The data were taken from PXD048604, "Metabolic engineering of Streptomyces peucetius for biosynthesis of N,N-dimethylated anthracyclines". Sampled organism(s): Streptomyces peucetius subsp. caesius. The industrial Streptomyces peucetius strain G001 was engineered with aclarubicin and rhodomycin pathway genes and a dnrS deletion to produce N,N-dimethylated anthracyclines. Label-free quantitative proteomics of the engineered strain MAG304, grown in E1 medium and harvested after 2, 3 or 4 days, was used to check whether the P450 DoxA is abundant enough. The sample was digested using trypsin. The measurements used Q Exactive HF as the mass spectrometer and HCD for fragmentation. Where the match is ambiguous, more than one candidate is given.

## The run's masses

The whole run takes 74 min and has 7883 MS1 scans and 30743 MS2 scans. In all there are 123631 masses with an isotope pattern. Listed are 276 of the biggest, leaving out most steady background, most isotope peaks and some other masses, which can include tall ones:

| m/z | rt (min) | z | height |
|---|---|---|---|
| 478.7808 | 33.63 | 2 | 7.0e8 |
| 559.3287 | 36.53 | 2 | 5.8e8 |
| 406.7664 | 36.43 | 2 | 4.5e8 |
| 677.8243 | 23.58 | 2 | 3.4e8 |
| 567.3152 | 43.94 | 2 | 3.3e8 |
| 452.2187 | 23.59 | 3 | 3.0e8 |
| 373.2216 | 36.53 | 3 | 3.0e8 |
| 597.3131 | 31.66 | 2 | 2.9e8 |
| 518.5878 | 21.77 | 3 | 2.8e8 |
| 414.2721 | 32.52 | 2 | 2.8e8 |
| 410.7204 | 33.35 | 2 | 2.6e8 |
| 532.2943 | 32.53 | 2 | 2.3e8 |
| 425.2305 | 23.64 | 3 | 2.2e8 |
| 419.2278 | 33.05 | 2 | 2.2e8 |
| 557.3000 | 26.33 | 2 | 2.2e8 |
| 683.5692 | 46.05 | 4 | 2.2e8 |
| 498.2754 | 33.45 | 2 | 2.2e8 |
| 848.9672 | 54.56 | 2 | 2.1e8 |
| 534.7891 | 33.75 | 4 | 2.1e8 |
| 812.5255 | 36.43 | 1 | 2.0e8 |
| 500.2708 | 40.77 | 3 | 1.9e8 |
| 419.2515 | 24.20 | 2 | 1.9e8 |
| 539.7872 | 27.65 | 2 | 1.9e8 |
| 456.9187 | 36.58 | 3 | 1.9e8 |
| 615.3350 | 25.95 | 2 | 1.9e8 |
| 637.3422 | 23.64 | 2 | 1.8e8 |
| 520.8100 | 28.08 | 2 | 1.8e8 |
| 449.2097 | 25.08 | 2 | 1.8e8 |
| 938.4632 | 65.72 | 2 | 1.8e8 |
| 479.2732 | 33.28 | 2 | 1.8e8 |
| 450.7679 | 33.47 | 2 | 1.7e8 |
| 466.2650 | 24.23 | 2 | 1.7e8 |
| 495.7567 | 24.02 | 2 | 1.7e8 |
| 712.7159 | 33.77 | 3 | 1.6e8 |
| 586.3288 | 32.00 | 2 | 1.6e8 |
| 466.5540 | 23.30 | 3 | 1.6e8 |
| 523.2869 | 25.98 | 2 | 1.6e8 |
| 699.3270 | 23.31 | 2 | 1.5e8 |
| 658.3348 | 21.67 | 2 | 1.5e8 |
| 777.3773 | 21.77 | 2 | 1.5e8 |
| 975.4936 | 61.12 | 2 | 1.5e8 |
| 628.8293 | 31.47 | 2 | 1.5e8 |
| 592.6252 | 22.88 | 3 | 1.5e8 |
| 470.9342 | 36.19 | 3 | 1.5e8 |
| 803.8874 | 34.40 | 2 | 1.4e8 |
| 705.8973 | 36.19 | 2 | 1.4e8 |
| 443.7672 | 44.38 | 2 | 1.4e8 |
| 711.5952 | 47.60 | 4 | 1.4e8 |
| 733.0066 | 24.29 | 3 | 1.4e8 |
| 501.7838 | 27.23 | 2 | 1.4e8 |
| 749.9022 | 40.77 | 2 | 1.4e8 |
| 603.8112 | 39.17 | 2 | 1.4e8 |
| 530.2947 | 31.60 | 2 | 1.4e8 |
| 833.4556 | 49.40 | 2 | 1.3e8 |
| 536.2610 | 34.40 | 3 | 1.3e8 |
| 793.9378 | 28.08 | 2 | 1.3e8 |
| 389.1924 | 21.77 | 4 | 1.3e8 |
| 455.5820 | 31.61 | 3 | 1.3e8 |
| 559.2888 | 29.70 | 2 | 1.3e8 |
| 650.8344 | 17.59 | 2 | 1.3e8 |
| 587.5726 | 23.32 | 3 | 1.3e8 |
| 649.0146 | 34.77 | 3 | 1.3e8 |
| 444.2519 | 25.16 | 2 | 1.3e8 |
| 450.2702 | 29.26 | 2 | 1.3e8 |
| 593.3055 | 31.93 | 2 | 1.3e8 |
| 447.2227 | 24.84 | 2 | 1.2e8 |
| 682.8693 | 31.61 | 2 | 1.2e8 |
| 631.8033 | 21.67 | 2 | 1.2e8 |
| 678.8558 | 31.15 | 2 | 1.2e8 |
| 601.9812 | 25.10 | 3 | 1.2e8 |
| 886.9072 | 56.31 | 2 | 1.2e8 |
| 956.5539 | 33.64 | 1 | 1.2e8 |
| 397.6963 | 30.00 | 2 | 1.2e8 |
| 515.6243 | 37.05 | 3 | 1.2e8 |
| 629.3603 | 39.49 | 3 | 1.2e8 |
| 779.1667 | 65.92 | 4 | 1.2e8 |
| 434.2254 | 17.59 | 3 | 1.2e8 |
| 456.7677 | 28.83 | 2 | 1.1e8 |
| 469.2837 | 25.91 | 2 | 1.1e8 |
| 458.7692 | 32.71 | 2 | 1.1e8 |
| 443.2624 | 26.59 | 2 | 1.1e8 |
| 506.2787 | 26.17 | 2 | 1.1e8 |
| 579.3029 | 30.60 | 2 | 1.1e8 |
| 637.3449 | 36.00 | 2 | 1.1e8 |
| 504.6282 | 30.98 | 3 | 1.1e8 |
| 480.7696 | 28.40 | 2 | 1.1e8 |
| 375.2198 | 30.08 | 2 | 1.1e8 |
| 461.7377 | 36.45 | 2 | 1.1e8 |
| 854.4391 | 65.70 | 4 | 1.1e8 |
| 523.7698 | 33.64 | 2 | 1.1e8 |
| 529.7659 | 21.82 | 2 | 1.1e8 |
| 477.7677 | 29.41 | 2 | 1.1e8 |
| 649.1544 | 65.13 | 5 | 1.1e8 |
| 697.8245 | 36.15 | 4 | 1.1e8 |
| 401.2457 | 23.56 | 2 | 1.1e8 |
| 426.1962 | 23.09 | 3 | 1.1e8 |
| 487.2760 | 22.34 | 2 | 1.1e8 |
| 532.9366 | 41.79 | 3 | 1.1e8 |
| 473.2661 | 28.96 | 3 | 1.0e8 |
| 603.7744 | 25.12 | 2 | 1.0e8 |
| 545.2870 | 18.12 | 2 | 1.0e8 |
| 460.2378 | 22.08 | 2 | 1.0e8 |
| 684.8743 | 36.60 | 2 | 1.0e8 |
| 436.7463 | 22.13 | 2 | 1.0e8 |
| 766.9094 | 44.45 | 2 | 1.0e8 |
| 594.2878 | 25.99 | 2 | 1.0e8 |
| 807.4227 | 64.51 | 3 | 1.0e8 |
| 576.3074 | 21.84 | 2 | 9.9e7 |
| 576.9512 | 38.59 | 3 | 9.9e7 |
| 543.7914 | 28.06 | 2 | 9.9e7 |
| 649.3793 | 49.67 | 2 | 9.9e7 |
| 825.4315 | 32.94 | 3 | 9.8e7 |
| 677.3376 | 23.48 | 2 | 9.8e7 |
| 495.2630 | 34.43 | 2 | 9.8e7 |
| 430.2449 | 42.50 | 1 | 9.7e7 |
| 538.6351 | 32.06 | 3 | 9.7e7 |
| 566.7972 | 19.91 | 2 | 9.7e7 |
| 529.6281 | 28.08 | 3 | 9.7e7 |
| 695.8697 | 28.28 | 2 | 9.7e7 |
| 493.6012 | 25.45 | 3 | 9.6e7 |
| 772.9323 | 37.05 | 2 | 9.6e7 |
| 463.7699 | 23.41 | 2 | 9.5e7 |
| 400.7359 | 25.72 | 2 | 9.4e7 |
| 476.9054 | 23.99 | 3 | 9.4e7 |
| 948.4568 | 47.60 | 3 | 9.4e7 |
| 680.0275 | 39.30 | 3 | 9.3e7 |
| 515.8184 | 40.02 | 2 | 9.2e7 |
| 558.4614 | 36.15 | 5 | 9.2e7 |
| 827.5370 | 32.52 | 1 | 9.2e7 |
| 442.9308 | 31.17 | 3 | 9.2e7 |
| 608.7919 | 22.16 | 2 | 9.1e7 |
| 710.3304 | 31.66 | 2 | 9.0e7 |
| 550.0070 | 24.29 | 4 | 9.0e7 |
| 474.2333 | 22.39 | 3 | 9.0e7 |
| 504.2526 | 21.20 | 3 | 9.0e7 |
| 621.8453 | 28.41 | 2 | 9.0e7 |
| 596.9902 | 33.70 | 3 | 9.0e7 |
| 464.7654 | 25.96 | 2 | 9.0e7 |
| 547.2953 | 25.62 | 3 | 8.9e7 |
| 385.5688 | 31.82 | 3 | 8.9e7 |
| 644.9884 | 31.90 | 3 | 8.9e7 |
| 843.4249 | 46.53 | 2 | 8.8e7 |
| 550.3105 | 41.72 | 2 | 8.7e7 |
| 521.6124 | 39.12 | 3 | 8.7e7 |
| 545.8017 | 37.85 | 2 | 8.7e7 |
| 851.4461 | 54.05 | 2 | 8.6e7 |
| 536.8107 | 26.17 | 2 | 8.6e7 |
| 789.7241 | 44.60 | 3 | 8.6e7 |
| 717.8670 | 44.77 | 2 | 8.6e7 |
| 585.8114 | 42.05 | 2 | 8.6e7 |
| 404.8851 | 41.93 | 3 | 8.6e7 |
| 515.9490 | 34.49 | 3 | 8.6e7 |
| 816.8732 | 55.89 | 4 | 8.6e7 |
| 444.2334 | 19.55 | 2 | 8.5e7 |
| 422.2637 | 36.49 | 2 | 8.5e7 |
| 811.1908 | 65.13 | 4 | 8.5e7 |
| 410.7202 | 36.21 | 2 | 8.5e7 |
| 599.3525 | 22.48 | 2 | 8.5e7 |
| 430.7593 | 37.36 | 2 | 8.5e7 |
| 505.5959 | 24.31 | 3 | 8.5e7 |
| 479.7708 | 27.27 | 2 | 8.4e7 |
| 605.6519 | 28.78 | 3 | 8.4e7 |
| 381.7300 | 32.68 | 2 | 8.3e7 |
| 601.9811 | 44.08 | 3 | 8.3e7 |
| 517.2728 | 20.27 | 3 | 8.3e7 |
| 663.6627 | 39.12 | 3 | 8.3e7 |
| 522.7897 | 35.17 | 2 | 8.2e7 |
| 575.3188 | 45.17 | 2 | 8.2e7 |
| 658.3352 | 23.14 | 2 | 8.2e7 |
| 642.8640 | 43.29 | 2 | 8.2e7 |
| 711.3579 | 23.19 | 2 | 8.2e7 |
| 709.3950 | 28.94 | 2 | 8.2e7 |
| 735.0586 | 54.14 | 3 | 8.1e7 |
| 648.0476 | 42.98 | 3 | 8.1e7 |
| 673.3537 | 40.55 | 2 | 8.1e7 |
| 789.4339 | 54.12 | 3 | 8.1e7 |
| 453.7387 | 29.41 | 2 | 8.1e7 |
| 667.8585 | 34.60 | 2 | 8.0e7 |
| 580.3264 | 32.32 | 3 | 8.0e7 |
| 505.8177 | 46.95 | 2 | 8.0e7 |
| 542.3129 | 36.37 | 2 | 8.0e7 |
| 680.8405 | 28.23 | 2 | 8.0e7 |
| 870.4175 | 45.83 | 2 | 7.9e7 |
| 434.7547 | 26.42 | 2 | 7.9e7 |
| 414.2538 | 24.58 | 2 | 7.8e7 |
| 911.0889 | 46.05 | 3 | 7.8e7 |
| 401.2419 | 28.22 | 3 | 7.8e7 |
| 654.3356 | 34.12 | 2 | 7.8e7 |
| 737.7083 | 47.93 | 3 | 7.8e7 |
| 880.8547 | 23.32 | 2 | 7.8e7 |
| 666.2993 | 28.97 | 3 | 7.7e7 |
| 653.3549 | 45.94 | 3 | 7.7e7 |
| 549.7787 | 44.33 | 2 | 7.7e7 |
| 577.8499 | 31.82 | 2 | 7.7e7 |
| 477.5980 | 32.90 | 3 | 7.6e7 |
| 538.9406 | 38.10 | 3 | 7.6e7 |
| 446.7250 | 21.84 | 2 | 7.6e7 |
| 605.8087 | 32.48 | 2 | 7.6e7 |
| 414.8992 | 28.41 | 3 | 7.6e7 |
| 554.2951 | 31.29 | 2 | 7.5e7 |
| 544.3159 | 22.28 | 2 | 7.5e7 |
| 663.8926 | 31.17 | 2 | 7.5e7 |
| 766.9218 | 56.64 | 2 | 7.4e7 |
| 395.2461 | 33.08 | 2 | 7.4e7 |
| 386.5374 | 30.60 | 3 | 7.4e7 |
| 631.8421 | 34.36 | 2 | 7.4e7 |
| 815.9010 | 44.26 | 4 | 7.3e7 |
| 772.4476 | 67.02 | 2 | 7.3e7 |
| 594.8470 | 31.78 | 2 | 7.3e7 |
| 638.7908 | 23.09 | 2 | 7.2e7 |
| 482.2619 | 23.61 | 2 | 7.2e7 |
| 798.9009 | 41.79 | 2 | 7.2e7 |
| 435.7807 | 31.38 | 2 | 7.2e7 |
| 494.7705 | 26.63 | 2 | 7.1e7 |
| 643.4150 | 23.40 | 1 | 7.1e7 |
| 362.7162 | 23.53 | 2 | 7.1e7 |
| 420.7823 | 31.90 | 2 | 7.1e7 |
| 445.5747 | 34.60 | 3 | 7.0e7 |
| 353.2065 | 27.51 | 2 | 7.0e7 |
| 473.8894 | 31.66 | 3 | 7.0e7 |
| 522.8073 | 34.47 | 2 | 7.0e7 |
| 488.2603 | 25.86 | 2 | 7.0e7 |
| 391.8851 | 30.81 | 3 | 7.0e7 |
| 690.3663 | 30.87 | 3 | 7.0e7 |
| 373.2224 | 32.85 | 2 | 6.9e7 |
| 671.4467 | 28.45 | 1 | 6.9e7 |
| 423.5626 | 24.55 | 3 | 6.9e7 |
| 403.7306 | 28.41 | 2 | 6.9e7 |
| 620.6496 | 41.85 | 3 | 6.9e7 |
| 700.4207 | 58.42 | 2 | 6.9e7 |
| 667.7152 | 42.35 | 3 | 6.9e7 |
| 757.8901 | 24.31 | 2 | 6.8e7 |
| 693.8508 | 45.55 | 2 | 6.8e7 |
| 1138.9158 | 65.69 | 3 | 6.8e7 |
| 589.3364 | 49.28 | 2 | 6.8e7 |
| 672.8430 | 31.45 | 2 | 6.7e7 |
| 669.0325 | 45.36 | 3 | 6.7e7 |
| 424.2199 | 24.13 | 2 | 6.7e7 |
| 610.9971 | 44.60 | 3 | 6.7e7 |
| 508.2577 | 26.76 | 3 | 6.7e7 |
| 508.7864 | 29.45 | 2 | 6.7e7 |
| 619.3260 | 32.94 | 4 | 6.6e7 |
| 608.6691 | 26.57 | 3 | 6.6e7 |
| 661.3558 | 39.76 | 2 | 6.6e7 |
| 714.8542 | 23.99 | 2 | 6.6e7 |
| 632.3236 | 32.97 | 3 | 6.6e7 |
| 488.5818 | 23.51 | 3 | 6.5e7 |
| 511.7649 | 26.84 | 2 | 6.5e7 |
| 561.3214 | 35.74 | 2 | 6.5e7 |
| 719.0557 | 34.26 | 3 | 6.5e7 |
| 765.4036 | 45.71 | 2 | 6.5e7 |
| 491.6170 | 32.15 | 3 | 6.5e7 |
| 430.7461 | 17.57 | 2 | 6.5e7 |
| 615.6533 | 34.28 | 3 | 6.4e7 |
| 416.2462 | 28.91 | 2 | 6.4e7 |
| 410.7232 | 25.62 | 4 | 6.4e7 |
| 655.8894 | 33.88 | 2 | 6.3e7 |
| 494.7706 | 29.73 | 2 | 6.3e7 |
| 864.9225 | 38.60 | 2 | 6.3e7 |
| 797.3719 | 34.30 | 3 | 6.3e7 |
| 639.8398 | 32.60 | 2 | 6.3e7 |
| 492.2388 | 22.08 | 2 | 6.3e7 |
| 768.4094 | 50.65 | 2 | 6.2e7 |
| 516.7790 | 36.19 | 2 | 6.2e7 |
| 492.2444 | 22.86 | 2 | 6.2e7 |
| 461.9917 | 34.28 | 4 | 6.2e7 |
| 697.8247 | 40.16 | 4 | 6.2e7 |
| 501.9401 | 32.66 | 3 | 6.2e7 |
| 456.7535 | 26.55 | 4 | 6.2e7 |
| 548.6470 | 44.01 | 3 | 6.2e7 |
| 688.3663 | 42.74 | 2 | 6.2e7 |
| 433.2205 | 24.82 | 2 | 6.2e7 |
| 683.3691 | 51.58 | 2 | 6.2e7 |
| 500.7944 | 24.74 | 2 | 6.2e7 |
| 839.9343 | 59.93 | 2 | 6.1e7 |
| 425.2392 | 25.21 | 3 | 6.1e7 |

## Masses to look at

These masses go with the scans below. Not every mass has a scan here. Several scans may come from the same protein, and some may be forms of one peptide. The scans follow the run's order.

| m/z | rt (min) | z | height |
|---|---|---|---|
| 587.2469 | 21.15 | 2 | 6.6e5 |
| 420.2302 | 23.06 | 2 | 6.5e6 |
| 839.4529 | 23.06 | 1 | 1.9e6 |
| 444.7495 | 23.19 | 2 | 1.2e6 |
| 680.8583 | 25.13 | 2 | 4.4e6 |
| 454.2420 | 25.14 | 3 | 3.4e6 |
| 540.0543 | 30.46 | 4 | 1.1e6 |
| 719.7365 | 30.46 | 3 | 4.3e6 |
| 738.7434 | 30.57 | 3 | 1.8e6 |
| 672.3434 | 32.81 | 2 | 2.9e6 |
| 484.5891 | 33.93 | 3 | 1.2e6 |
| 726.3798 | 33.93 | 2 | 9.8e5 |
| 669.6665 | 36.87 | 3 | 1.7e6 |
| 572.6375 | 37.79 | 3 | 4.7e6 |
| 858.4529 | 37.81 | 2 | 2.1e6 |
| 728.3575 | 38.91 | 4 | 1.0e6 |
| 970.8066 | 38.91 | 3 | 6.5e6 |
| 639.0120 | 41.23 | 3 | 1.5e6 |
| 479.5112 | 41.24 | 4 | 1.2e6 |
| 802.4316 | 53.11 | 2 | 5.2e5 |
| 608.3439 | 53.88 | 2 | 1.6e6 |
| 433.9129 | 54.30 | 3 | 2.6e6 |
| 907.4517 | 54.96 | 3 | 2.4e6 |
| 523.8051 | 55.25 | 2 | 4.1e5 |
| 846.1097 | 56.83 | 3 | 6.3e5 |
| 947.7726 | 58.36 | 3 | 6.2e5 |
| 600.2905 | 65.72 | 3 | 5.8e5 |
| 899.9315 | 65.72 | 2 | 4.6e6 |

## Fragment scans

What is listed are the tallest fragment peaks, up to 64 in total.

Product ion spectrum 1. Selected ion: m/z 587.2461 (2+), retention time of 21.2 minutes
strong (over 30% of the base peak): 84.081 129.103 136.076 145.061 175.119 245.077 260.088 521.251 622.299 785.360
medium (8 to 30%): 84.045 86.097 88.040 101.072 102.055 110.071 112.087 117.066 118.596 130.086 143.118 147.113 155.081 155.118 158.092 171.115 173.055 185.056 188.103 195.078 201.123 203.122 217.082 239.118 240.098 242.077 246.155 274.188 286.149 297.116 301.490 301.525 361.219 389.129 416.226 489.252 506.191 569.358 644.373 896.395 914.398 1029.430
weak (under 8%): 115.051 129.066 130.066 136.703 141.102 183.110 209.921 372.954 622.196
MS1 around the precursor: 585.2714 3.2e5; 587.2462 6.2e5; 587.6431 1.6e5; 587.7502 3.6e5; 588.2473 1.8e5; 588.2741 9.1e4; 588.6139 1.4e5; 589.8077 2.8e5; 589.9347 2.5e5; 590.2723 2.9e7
Likeliest peptide: SGDEYTC[Carbamidomethyl]SVR
Confidence: 0.99
Other candidates: none
Peak annotations: {"imm. E-H2O": 84.045, "imm. D": 88.040, "imm. E": 102.055, "imm. R-NH3": 112.087, "a2": 117.066, "imm. Y": 136.076, "b2": 145.061, "y1-NH3": 158.092, "int GD": 173.055, "y1": 175.119, "int DE-CO": 217.082, "b3-H2O": 242.077, "int DE": 245.077, "b3": 260.088, "y2": 274.188, "y3": 361.219, "b4": 389.129, "y4": 521.251, "y5": 622.299, "y6": 785.360, "y7-H2O": 896.395, "y7": 914.398, "y8": 1029.430}

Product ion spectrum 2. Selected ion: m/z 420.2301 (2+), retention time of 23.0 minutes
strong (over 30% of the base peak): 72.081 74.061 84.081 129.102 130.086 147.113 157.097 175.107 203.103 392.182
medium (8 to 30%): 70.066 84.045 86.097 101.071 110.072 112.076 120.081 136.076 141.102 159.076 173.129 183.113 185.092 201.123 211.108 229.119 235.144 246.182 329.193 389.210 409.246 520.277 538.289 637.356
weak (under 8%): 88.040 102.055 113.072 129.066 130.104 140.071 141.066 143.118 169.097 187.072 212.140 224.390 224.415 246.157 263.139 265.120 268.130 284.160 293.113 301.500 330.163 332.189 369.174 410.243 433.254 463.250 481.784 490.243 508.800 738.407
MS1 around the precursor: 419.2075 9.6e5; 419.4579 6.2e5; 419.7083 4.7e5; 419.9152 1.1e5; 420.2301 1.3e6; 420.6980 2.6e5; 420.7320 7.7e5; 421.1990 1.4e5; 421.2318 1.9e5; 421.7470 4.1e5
Likeliest peptide: TTVEYVK
Confidence: 0.99
Other candidates: none
Peak annotations: {"imm. V": 72.081, "a1": 74.061, "imm. E-H2O": 84.045, "imm. K-NH3": 84.081, "imm. E": 102.055, "y1-H2O": 129.102, "y1-NH3": 130.086, "y1-H2O isotope": 130.104, "imm. Y": 136.076, "y1": 147.113, "int TV-CO": 173.129, "a2": 175.107, "int TV-H2O": 183.113, "b2-H2O": 185.092, "int TV": 201.123, "b2": 203.103, "int VE-H2O": 211.108, "int VE": 229.119, "int YV-CO": 235.144, "y2": 246.182, "int YV": 263.139, "int EY-CO": 265.120, "b3-H2O": 284.160, "int EY": 293.113, "int VEY": 392.182, "y3": 409.246, "y4-H2O": 520.277, "y4": 538.289, "y5": 637.356, "y6": 738.407}

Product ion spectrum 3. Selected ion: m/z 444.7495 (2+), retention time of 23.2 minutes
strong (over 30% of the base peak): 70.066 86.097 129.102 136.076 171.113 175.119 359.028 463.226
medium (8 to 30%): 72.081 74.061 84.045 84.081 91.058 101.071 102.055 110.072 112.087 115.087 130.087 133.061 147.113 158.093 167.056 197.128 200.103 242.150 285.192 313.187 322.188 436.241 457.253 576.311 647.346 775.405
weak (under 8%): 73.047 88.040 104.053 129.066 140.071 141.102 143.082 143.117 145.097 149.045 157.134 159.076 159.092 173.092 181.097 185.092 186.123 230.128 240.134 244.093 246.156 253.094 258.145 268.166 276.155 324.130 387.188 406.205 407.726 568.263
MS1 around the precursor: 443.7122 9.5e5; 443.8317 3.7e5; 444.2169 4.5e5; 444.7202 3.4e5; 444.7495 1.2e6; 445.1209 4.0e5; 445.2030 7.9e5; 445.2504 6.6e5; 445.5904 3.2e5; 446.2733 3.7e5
Likeliest peptide: LGAALGSGSR
Confidence: 0.99
Other candidates: none
Peak annotations: {"imm. L/I": 86.097, "imm. R-NH3": 112.087, "a2": 143.117, "y1-NH3": 158.093, "b2": 171.113, "y1": 175.119, "int GAA": 200.103, "int LGS-H2O": 240.134, "b3": 242.150, "int LGS": 258.145, "a4": 285.192, "b4": 313.187, "y4": 406.205, "y5": 463.226, "y6": 576.311, "y7": 647.346, "y9": 775.405}

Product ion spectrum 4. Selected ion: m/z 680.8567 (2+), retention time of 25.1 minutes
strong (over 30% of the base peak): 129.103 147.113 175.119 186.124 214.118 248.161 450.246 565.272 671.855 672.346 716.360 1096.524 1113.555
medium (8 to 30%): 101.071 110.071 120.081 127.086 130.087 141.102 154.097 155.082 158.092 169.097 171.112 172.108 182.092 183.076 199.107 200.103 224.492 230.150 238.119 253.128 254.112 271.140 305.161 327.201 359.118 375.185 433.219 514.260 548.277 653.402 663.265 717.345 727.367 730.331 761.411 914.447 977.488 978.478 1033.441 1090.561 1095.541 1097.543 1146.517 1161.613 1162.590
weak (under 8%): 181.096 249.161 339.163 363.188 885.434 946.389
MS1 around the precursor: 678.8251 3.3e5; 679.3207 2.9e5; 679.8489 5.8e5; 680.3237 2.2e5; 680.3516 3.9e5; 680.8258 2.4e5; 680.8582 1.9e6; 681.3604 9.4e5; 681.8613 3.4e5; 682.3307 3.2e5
Likeliest peptide: QAALTDRELDTK
Confidence: 0.99
Other candidates: none
Peak annotations: {"a1": 101.071, "y1-H2O": 129.103, "y1-NH3": 130.087, "y1": 147.113, "a2": 172.108, "b2-H2O": 182.092, "b2-NH3": 183.076, "b2": 200.103, "y2-H2O": 230.150, "y2": 248.161, "b3-H2O": 253.128, "b3-NH3": 254.112, "b3": 271.140, "y3": 363.188, "int DREL": 514.260, "b10-H2O^2": 548.277, "precursor-H2O^2": 671.855, "precursor-NH3^2": 672.346, "y6": 761.411, "b8": 885.434, "y8": 977.488, "y9": 1090.561, "b10-H2O": 1095.541, "b10-NH3": 1096.524, "b10": 1113.555, "y10": 1161.613}

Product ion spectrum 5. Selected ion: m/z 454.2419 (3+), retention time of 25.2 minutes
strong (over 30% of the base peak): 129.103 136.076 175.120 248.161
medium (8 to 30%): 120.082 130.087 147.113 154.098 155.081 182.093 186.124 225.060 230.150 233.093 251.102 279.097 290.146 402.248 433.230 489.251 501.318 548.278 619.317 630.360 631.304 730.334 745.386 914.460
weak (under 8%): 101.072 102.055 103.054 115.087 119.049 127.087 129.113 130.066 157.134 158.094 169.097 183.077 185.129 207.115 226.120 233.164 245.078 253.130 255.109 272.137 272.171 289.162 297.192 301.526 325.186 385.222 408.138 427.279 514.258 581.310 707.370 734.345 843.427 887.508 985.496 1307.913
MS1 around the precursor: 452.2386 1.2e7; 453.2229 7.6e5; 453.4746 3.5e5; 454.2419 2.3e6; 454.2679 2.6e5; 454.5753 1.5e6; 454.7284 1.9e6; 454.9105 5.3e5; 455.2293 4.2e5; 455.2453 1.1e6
Likeliest peptide: QAALTDRELDTK
Confidence: 0.90
Other candidates: none
Peak annotations: {"a1": 101.072, "imm. E": 102.055, "y1-H2O": 129.103, "imm. R": 129.113, "y1-NH3": 130.087, "y1": 147.113, "b2-H2O": 182.093, "b2-NH3": 183.077, "y2-H2O": 230.150, "y2": 248.161, "b3-H2O": 253.130, "y8^2": 489.251, "b10-H2O^2": 548.278, "y10^2": 581.310}
Probably co-isolated: YDEVLNR, charge 2, m/z 454.73; its peaks: y1 175.120, b2 279.097, y2 289.162, y3 402.248, b3 408.138, y5 630.360, y6 745.386

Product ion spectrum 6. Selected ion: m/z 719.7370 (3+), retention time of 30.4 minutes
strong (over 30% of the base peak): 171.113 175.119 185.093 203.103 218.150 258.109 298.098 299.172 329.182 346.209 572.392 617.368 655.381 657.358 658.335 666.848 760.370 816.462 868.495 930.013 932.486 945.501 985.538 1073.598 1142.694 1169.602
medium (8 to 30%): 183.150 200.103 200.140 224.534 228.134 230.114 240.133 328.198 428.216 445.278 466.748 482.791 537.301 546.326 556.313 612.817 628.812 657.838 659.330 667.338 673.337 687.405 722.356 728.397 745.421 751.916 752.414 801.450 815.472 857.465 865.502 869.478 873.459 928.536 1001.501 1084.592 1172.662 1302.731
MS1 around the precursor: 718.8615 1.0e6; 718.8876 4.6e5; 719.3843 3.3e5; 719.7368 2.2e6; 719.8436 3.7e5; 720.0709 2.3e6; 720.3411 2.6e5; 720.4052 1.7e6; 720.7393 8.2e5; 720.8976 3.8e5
Likeliest peptide: AVQEKVTTQVKEAQATVQAK
Confidence: 0.99
Other candidates: none
Peak annotations: {"b2": 171.113, "int TT-H2O": 185.093, "int AQ": 200.103, "y2-H2O": 200.140, "int TT": 203.103, "y2": 218.150, "int VQ": 228.134, "int TQ": 230.114, "int QE": 258.109, "b3": 299.172, "b6^2": 328.198, "y3-NH3": 329.182, "y3": 346.209, "b4": 428.216, "y4": 445.278, "y10^2": 537.301, "y5": 546.326, "b5": 556.313, "y6": 617.368, "b6": 655.381, "y7-NH3": 728.397, "y7": 745.421, "y14^2": 751.916, "y14^2 isotope": 752.414, "y15^2": 801.450, "y8": 816.462, "b8": 857.465, "y16^2": 865.502, "y17^2": 930.013, "y9": 945.501, "b9": 985.538, "y10": 1073.598, "b10": 1084.592, "y11": 1172.662}

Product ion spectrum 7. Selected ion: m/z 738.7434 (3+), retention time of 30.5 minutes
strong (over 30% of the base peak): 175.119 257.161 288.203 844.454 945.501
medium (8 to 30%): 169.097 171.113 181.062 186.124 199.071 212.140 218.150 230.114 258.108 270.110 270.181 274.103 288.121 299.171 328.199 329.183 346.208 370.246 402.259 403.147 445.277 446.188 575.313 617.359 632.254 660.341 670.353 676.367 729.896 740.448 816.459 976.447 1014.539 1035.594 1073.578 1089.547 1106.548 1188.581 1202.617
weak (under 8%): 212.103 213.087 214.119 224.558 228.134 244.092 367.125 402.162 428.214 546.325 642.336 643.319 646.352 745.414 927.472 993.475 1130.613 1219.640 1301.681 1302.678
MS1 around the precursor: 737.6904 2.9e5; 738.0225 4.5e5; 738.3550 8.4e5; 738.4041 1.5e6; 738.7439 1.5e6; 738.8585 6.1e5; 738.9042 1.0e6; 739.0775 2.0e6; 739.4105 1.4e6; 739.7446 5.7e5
Against scan 6, the neutral mass is about 57.02 Da heavier. Shared peaks include scan 6's y2, y3, y4, y5, y6, y7, y8 and y9. Moved by the same mass: scan 6's y10 to 1130.613.
Likeliest peptide: AVQEKVTTQVK[Carbamidomethyl]EAQATVQAK
Confidence: 0.65
Other candidates: AVQEK[Carbamidomethyl]VTTQVKEAQATVQAK, 0.10; anything else, 0.25
Peak annotations for the first candidate: {"b2": 171.113, "y2": 218.150, "b3": 299.171, "y3-H2O": 328.199, "y3-NH3": 329.183, "y3": 346.208, "b4": 428.214, "y4": 445.277, "y5": 546.325, "y6": 617.359, "y13^2": 729.896, "y7": 745.414, "y8": 816.459, "y9": 945.501, "y10": 1130.613}

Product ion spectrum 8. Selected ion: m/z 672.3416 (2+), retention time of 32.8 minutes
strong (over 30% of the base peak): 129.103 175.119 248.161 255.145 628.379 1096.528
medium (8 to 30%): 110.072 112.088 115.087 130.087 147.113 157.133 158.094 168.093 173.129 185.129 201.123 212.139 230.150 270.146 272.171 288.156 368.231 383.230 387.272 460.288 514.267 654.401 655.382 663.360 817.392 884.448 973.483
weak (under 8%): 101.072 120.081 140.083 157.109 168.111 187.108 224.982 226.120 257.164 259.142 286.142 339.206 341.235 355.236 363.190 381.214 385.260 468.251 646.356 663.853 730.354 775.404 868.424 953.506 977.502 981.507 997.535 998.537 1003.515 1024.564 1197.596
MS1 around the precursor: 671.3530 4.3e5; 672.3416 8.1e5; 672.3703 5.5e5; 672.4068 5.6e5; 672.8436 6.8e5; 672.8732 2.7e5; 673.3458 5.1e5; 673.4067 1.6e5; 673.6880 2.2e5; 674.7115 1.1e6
Compared with scan 4, this peptide measures about 17.03 Da lighter. The peaks in common include that scan's y1, y2, y3 and y8. Moved by the same mass: scan 4's b8 to 868.424, b10 to 1096.528.
Likeliest peptide: [Gln->pyro-Glu]-QAALTDRELDTK
Confidence: 0.90
Other candidates: none
Peak annotations: {"imm. Q": 101.072, "imm. R-NH3": 112.088, "y1-H2O": 129.103, "y1-NH3": 130.087, "y1": 147.113, "a3": 226.120, "y2-H2O": 230.150, "y2": 248.161, "y3": 363.190, "y6^2": 381.214, "b5": 468.251, "int DREL": 514.267, "b8": 868.424, "a9": 953.506, "y8": 977.502, "b9": 981.507, "b10": 1096.528, "b11": 1197.596}

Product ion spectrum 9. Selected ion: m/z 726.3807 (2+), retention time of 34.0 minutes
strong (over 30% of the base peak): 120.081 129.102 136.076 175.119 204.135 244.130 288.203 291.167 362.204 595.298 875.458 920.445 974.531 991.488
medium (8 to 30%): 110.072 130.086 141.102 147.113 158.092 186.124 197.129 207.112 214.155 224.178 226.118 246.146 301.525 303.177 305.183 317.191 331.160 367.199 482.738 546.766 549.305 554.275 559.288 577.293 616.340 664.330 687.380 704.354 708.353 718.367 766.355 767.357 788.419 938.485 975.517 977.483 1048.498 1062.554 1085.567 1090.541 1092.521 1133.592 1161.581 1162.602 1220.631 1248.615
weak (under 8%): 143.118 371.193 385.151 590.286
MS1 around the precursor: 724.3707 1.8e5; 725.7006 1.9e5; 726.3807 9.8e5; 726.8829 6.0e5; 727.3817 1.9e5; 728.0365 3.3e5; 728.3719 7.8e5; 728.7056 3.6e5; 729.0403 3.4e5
Likeliest peptide: FSDKVSTAALDAAR
Confidence: 0.99
Other candidates: none
Peak annotations: {"imm. F": 120.081, "y1-NH3": 158.092, "y1": 175.119, "a2": 207.112, "int TAA-H2O": 226.118, "int TAA": 244.130, "y3": 317.191, "int SDK": 331.160, "int AALD": 371.193, "a5": 549.305, "b5-H2O": 559.288, "b5": 577.293, "b12-NH3^2": 595.298, "y6": 616.340, "b6": 664.330, "y7": 687.380, "y8": 788.419, "y9": 875.458, "y10": 974.531}

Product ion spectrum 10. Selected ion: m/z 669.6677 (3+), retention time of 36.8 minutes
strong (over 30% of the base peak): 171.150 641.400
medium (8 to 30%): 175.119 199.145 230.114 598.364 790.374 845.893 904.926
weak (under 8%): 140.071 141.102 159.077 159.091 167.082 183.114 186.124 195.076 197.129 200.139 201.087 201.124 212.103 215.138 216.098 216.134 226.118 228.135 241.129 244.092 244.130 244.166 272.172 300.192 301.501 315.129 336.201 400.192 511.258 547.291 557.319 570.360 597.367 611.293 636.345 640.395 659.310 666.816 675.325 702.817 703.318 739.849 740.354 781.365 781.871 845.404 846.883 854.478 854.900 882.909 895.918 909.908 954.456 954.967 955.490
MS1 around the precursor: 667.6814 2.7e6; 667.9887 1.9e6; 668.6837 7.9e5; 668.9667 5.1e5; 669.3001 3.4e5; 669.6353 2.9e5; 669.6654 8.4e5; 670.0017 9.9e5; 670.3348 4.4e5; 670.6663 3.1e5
Likeliest peptide: VVTQTEQAETMLEESRR
Confidence: 0.99
Other candidates: none
Peak annotations: {"a2": 171.150, "y1": 175.119, "b2": 199.145, "b3": 300.192, "y8^2": 511.258, "y4": 547.291, "y10^2": 611.293, "y5-NH3": 659.310, "y11-NH3^2": 666.816, "y11^2": 675.325, "y12^2": 739.849, "y12^2 isotope": 740.354, "y13-H2O^2": 781.365, "y13-H2O^2 isotope": 781.871, "y13^2": 790.374, "y14-H2O^2": 845.404, "y14-NH3^2": 845.893, "y15-H2O^2": 895.918, "y15^2": 904.926, "y16^2": 954.456}

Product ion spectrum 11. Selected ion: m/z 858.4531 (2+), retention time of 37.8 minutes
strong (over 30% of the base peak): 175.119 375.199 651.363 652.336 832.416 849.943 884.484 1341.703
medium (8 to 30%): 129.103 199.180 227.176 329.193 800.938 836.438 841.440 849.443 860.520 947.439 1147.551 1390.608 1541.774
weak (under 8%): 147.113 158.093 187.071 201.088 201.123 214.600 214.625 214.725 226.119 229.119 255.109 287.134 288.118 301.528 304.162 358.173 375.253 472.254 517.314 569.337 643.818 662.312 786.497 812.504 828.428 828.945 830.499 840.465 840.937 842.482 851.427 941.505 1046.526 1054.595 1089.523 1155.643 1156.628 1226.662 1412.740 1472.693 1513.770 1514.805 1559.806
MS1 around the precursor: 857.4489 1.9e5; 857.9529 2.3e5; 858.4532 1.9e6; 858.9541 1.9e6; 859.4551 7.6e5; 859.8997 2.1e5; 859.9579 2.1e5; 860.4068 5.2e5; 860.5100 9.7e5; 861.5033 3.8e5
Likeliest peptide: LLADRTVDGITADAER
Confidence: 0.99
Other candidates: none
Peak annotations: {"y1-NH3": 158.093, "y1": 175.119, "int AD": 187.071, "a2": 199.180, "int AE": 201.088, "int TV": 201.123, "b2": 227.176, "y2-NH3": 287.134, "int TAD": 288.118, "y2": 304.162, "y3-NH3": 358.173, "y3": 375.199, "int DRTV": 472.254, "b5": 569.337, "y12-NH3^2": 643.818, "y12^2": 652.336, "y6": 662.312, "y8": 832.416, "precursor-H2O^2": 849.443, "precursor-NH3^2": 849.943, "b8": 884.484, "b9": 941.505, "y9": 947.439, "b10": 1054.595, "y11": 1147.551, "b11": 1155.643, "b12": 1226.662, "b13": 1341.703, "b14": 1412.740, "y14-NH3": 1472.693, "b15": 1541.774}

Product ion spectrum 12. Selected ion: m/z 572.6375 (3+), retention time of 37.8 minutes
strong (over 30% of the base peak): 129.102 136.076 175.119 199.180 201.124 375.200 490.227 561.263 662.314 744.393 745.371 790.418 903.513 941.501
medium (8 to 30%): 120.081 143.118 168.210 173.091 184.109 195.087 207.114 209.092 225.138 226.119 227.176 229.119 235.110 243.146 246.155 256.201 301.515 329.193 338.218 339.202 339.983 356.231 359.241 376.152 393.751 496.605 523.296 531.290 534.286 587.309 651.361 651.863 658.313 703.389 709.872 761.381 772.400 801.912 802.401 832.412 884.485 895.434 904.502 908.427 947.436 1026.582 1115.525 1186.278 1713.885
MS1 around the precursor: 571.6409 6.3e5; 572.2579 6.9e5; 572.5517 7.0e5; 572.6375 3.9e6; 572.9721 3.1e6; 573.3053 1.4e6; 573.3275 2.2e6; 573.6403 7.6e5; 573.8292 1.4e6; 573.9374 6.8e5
Same neutral mass as scan 11, at another charge and at about the same time. The peaks in common include that scan's b2, b8, b9, y1, y3, y6, y8 and y9.
Likeliest peptide: LLADRTVDGITADAER
Confidence: 0.99
Other candidates: none
Peak annotations: {"y1": 175.119, "a2": 199.180, "b2": 227.176, "y3": 375.200, "y4": 490.227, "y5": 561.263, "y6": 662.314, "y14^2": 745.371, "y15^2": 801.912, "y8": 832.412, "b8": 884.485, "b9": 941.501, "y9": 947.436}

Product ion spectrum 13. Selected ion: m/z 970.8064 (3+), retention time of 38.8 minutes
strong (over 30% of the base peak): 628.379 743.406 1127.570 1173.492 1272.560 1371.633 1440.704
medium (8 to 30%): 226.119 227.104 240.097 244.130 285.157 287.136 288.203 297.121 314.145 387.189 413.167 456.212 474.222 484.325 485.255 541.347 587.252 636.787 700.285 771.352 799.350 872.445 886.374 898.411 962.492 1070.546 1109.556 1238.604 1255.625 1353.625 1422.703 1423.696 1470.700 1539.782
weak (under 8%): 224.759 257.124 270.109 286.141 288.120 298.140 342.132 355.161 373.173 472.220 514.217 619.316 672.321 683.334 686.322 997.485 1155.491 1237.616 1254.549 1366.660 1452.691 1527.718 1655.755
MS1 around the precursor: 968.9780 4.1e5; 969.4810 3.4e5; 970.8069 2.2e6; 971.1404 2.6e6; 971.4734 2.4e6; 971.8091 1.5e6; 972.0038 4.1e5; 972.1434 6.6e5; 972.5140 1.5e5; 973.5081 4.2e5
Likeliest peptide: DKETPEADTGEVVVGQQGTPEDSGPVLR
Confidence: 0.99
Other candidates: none
Peak annotations: {"b2-H2O": 226.119, "b2-NH3": 227.104, "b2": 244.130, "int QQ": 257.124, "int ADT-H2O": 270.109, "int VGQ": 285.157, "b5^2": 286.141, "int QGT": 287.136, "int ADT": 288.120, "y2": 288.203, "int PEA": 298.140, "int GQQ": 314.145, "int PED": 342.132, "b3-H2O": 355.161, "b3": 373.173, "int TGEV": 387.189, "int PEAD": 413.167, "b4-H2O": 456.212, "b4": 474.222, "y4": 484.325, "y9^2": 485.255, "b10-NH3^2": 514.217, "y5": 541.347, "b11^2": 587.252, "y12-H2O^2": 619.316, "y6": 628.379, "b12^2": 636.787, "y13-H2O^2": 683.334, "b13^2": 686.322, "y7": 743.406, "b7": 771.352, "y8": 872.445, "b8": 886.374, "y19^2": 962.492, "y10": 1070.546, "y11-H2O": 1109.556, "y11": 1127.570, "b11-H2O": 1155.491, "b11": 1173.492, "y12-H2O": 1237.616, "y12-NH3": 1238.604, "b12-H2O": 1254.549, "y12": 1255.625, "b12": 1272.560, "b13-H2O": 1353.625, "y13-NH3": 1366.660, "b13": 1371.633, "y14-H2O": 1422.703, "y14-NH3": 1423.696, "y14": 1440.704, "b14-H2O": 1452.691, "b14": 1470.700, "b15": 1527.718, "y15": 1539.782}

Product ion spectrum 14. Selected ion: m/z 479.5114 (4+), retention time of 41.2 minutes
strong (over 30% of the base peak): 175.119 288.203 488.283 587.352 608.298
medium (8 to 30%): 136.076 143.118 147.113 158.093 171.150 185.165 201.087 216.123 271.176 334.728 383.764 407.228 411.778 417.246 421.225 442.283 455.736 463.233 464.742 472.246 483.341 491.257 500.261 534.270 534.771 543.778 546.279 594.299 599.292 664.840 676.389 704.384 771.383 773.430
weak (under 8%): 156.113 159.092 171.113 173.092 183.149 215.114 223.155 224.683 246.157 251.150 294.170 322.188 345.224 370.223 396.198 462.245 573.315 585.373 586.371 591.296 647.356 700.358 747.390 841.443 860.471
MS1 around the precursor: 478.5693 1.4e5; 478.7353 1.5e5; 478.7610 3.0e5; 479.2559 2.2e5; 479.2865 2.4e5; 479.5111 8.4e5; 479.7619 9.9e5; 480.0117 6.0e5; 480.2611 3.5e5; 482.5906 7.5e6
Likeliest peptide: HREPALHSASELVAELR
Confidence: 0.99
Other candidates: none
Peak annotations: {"int VA-CO": 143.118, "y1-NH3": 158.093, "int VA": 171.113, "int AE-CO": 173.092, "y1": 175.119, "int AE": 201.087, "int LH-CO": 223.155, "int LH": 251.150, "y2-NH3": 271.176, "y2": 288.203, "b2": 294.170, "int ALH": 322.188, "y3": 417.246, "b7^2": 421.225, "b8-H2O^2": 455.736, "b8^2": 464.742, "y4": 488.283, "b9-H2O^2": 491.257, "b9^2": 500.261, "b10-H2O^2": 534.771, "b10^2": 543.778, "y5": 587.352, "b5": 591.296, "b11-H2O^2": 599.292, "b11^2": 608.298, "b12^2": 664.840, "a6": 676.389, "b6": 704.384, "b7": 841.443}

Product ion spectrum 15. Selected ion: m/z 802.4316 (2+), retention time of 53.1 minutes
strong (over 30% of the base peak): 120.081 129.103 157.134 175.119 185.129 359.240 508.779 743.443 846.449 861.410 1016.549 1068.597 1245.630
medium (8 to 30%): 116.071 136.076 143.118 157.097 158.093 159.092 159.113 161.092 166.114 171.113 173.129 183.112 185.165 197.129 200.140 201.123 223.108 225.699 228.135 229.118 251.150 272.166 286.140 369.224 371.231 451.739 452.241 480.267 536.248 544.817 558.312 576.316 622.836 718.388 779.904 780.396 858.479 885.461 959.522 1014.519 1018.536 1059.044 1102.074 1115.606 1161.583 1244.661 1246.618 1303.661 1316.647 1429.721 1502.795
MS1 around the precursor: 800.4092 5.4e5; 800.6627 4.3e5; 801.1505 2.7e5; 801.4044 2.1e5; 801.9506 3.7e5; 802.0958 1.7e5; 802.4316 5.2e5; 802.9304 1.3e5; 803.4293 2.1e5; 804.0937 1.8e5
Likeliest peptide: SVLAAFETSSLQPPR as its M+1 isotope
Confidence: 0.85
Other candidates: anything else, 0.15
Peak annotations: {"imm. F": 120.081, "y1-NH3": 158.093, "a2": 159.113, "y1": 175.119, "y2": 272.166, "y3": 369.224, "b4": 371.231, "b7": 718.388, "y8": 885.461, "y9": 1014.519, "y10": 1161.583, "y12": 1303.661}

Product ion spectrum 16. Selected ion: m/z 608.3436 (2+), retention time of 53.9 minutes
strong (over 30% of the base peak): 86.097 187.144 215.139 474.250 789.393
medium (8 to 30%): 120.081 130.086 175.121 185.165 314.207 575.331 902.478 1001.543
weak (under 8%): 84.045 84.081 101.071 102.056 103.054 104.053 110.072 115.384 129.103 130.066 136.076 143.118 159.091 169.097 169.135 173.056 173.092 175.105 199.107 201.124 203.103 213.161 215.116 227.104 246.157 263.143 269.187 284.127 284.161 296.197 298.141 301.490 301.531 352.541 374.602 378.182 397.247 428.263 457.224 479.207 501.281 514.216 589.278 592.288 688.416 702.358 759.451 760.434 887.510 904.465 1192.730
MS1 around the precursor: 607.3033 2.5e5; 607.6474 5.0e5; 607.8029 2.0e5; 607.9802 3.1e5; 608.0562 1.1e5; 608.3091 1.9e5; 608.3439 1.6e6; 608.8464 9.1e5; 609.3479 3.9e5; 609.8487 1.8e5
Likeliest peptide: TLVISLDPAMR
Confidence: 0.99
Other candidates: none
Peak annotations: {"imm. L/I": 86.097, "imm. M": 104.053, "int PA": 169.097, "y1": 175.121, "int LV-CO": 185.165, "a2": 187.144, "int IS": 201.124, "int LV": 213.161, "b2": 215.139, "int DPA": 284.127, "b3-H2O": 296.197, "b3": 314.207, "y4-NH3": 457.224, "y4": 474.250, "y9^2": 501.281, "y5": 589.278, "y6": 702.358, "y7": 789.393, "y8": 902.478, "y9": 1001.543}

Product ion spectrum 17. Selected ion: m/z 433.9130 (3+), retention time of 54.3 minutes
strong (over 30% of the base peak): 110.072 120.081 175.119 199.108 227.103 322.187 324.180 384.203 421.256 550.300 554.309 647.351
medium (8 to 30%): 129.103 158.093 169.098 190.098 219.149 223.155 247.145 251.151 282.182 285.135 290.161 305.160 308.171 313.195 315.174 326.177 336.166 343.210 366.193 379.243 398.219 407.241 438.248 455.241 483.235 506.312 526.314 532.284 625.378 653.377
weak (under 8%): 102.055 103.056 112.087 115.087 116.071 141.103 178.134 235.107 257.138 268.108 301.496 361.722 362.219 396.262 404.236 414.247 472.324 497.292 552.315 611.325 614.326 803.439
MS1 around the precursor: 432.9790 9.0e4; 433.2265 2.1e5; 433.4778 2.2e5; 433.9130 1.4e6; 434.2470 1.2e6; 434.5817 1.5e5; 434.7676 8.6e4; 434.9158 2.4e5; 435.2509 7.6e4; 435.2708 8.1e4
Likeliest peptide: VFHLGVPEVFR
Confidence: 0.99
Other candidates: none
Peak annotations: {"imm. E": 102.055, "imm. H": 110.072, "imm. R-NH3": 112.087, "imm. F": 120.081, "y1-NH3": 158.093, "y1": 175.119, "int PE-CO": 199.108, "a2": 219.149, "int HL-CO": 223.155, "int PE": 227.103, "b2": 247.145, "int HL": 251.151, "int FH-CO": 257.138, "int FH": 285.135, "y2-NH3": 305.160, "int HLG": 308.171, "y5-H2O^2": 315.174, "y2": 322.187, "y5^2": 324.180, "b3-H2O": 366.193, "b3": 384.203, "int FHL": 398.219, "int HLGV": 407.241, "y3": 421.256, "int FHLG": 455.241, "b4": 497.292, "a5": 526.314, "y4-H2O": 532.284, "y4": 550.300, "b5": 554.309, "a6": 625.378, "y5": 647.351, "b6": 653.377, "y7": 803.439}

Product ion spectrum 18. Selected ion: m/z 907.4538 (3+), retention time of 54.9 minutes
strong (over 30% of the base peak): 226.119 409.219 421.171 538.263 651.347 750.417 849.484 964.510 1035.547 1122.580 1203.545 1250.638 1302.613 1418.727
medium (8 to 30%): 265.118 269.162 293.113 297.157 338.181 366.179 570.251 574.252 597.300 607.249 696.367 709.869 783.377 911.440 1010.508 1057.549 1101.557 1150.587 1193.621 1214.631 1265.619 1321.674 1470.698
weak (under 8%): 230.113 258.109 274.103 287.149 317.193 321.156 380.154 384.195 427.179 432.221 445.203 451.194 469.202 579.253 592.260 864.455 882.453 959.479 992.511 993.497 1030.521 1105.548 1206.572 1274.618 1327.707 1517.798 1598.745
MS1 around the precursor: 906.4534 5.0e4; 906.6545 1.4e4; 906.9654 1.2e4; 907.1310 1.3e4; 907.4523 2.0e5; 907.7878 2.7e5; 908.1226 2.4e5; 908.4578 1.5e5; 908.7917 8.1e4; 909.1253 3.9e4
Likeliest peptide: YEQWPVREDVPAGASADVVLEAYR
Confidence: 0.99
Other candidates: none
Peak annotations: {"int PAG": 226.119, "int EQ": 258.109, "a2": 265.118, "int SAD": 274.103, "b2": 293.113, "int PAGA": 297.157, "y2-NH3": 321.156, "y2": 338.181, "y3": 409.219, "b3": 421.171, "y4": 538.263, "a4": 579.253, "int PVRED": 597.300, "b4": 607.249, "y5": 651.347, "int PVREDV": 696.367, "y14^2": 709.869, "y6": 750.417, "y7": 849.484, "b7": 959.479, "y8": 964.510, "y9": 1035.547, "y20^2": 1057.549, "y10-NH3": 1105.548, "y10": 1122.580, "y21^2": 1150.587, "y11": 1193.621, "b9": 1203.545, "y12": 1250.638, "a10": 1274.618, "b10": 1302.613, "y13": 1321.674, "y14": 1418.727, "b12": 1470.698, "y15": 1517.798}
Probably co-isolated: TGAAGELLADQELLDAAR, charge 2, m/z 907.47; its peaks: b3 230.113, y3 317.193, y4 432.221, y9 1030.521, y10 1101.557, y11 1214.631

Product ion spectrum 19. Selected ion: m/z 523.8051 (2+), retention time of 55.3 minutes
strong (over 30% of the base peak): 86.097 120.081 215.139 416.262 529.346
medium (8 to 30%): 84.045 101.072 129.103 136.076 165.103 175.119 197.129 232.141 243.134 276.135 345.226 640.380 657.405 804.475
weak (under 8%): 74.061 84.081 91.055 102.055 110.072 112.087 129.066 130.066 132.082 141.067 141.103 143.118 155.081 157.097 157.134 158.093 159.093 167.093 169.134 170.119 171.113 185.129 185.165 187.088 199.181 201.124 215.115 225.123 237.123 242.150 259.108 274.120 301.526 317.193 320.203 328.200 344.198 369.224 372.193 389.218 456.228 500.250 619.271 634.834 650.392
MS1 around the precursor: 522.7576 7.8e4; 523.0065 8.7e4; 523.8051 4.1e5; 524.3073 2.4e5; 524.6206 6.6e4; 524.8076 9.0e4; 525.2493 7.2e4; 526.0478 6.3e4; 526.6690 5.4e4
Likeliest peptide: ELFQLALGR
Confidence: 0.99
Other candidates: none
Peak annotations: {"imm. E-H2O": 84.045, "imm. L/I": 86.097, "imm. Q": 101.072, "a1": 102.055, "imm. R-NH3": 112.087, "imm. F": 120.081, "int LG-CO": 143.118, "int LA-CO": 157.134, "y1-NH3": 158.093, "int LG": 171.113, "y1": 175.119, "int LA": 185.129, "y2-NH3": 215.115, "a2": 215.139, "b2-H2O": 225.123, "y2": 232.141, "int QL": 242.150, "b2": 243.134, "int FQ": 276.135, "y3-NH3": 328.200, "y3": 345.226, "b3-H2O": 372.193, "int LFQ": 389.218, "y4": 416.262, "b4-H2O": 500.250, "y5": 529.346, "y6-NH3": 640.380, "y6": 657.405, "y7": 804.475}

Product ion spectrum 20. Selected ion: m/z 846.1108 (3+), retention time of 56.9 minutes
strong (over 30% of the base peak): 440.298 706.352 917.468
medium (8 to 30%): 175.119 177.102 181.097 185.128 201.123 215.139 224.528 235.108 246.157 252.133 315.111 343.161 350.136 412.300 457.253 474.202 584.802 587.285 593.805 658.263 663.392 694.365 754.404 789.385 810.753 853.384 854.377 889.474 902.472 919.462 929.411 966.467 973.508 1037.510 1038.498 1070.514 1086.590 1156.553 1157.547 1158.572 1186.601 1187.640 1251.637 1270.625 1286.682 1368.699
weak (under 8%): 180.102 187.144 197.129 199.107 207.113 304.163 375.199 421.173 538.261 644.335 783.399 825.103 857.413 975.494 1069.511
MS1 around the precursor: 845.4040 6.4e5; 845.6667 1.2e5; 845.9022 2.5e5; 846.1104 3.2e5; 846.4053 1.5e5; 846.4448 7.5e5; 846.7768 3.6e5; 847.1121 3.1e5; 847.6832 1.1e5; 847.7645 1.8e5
Likeliest peptide: RIAVPGC[Carbamidomethyl]YPTAVTLALM[Oxidation]PAYEAR
Confidence: 0.99
Other candidates: none
Peak annotations: {"y1": 175.119, "int PT-H2O": 181.097, "int IA": 185.128, "int TL-CO": 187.144, "int VP": 197.129, "int PT": 199.107, "int VT": 201.123, "int AY-CO": 207.113, "int TL": 215.139, "int AY": 235.108, "y2": 246.157, "int PGC[Carbamidomethyl]": 315.111, "y3": 375.199, "a4": 412.300, "b4": 440.298, "y4": 538.261, "b11-H2O^2": 584.802, "b11^2": 593.805, "y6": 706.352, "b7": 754.404, "y7-CH4SO": 789.385, "y7": 853.384, "a8": 889.474, "y8-CH4SO": 902.472, "b8": 917.468, "y8": 966.467, "y9-CH4SO": 973.508, "y9": 1037.510, "y10-CH4SO": 1086.590, "b11": 1186.601, "y11-CH4SO": 1187.640, "y11": 1251.637, "b13-H2O": 1368.699}

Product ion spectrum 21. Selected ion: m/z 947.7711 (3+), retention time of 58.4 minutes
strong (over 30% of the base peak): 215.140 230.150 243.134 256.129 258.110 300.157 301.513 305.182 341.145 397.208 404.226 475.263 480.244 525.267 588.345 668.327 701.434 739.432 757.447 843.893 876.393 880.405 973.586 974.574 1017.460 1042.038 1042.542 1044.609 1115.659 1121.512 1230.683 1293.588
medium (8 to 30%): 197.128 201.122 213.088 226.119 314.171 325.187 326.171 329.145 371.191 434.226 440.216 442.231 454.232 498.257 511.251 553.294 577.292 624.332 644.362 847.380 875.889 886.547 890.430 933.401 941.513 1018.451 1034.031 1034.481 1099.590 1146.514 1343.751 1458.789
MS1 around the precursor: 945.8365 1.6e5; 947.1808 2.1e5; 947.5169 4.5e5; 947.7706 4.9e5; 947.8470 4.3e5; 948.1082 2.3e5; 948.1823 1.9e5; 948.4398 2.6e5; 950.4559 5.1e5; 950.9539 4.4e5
Likeliest peptide: unidentified

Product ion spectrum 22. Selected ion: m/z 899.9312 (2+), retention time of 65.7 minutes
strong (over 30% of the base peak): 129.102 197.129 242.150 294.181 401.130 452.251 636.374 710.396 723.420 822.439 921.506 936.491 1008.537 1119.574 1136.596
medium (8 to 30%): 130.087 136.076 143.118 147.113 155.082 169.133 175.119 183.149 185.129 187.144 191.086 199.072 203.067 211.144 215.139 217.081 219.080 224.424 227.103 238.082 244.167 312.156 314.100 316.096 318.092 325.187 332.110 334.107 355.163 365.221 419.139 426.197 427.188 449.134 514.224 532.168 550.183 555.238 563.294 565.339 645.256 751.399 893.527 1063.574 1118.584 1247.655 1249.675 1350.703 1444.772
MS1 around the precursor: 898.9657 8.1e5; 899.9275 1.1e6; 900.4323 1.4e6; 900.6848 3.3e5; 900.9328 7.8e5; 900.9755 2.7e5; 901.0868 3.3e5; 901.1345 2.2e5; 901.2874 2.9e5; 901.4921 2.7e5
Likeliest peptide: MSDDTLQSVADAISAFK
Confidence: 0.99
Other candidates: none
Peak annotations: {"y1-H2O": 129.102, "y1-NH3": 130.087, "y1": 147.113, "int AI": 185.129, "int TL-CO": 187.144, "a2": 191.086, "int TL-H2O": 197.129, "int DT-H2O": 199.072, "int SD": 203.067, "int TL": 215.139, "int DT": 217.081, "b2": 219.080, "int LQ": 242.150, "y2": 294.181, "int DDT-H2O": 314.100, "b3-H2O": 316.096, "int SDD": 318.092, "int DDT": 332.110, "b3": 334.107, "y3": 365.221, "int SDDT": 419.139, "b4": 449.134, "y4": 452.251, "b5-H2O": 532.168, "b5": 550.183, "y5": 565.339, "y6": 636.374, "b6-H2O": 645.256, "y7": 751.399, "y8": 822.439, "y9": 921.506, "y10": 1008.537, "y11-H2O": 1118.584, "y11-NH3": 1119.574, "y11": 1136.596, "y12": 1249.675}

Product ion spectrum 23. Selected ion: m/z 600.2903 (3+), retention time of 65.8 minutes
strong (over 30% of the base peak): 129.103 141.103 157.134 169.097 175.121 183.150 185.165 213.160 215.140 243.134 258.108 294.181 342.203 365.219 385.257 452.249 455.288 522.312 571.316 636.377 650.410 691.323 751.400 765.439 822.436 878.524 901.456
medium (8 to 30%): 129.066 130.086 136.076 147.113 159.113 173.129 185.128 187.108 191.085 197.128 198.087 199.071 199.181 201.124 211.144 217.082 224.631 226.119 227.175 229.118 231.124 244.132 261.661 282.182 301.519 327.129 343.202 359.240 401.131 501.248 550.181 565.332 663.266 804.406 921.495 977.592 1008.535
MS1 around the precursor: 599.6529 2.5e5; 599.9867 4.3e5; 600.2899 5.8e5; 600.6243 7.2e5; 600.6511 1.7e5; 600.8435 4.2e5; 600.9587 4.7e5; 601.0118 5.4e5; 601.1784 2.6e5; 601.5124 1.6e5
Same neutral mass as scan 22, in a different charge state and at about the same time. Shared peaks include scan 22's y3, y4, y5, y6, y7, y8, y9 and y10.
Likeliest peptide: MSDDTLQSVADAISAFK
Confidence: 0.99
Other candidates: none
Peak annotations: {"y1-H2O": 129.103, "y1-NH3": 130.086, "y1": 147.113, "a2": 191.085, "int ADA": 258.108, "y2": 294.181, "y3": 365.219, "y4": 452.249, "b5": 550.181, "y5": 565.332, "y6": 636.377, "b6": 663.266, "y7": 751.400, "y8": 822.436, "y9": 921.495, "y10": 1008.535}

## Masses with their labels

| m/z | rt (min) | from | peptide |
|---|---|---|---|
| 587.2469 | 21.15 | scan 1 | SGDEYTC[Carbamidomethyl]SVR |
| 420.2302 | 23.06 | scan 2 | TTVEYVK |
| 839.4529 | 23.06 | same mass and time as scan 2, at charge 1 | TTVEYVK |
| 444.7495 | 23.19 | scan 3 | LGAALGSGSR |
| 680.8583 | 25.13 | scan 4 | QAALTDRELDTK |
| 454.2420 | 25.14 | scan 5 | QAALTDRELDTK |
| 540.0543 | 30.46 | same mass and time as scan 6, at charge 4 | AVQEKVTTQVKEAQATVQAK |
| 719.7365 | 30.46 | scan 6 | AVQEKVTTQVKEAQATVQAK |
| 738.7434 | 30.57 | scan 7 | AVQEKVTTQVK[Carbamidomethyl]EAQATVQAK (uncertain) |
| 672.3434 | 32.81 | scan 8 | [Gln->pyro-Glu]-QAALTDRELDTK |
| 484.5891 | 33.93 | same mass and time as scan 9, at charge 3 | FSDKVSTAALDAAR |
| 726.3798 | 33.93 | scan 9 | FSDKVSTAALDAAR |
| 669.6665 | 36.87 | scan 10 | VVTQTEQAETMLEESRR |
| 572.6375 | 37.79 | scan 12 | LLADRTVDGITADAER |
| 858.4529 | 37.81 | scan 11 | LLADRTVDGITADAER |
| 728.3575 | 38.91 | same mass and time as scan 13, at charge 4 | DKETPEADTGEVVVGQQGTPEDSGPVLR |
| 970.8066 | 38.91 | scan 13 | DKETPEADTGEVVVGQQGTPEDSGPVLR |
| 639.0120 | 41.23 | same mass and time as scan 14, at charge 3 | HREPALHSASELVAELR |
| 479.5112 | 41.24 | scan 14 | HREPALHSASELVAELR |
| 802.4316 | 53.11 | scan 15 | SVLAAFETSSLQPPR as its M+1 isotope |
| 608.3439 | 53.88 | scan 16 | TLVISLDPAMR |
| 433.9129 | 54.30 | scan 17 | VFHLGVPEVFR |
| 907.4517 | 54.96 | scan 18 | YEQWPVREDVPAGASADVVLEAYR |
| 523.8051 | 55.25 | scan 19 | ELFQLALGR |
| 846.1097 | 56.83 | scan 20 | RIAVPGC[Carbamidomethyl]YPTAVTLALM[Oxidation]PAYEAR |
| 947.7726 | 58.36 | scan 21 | unknown |
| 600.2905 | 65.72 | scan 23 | MSDDTLQSVADAISAFK |
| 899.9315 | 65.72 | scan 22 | MSDDTLQSVADAISAFK |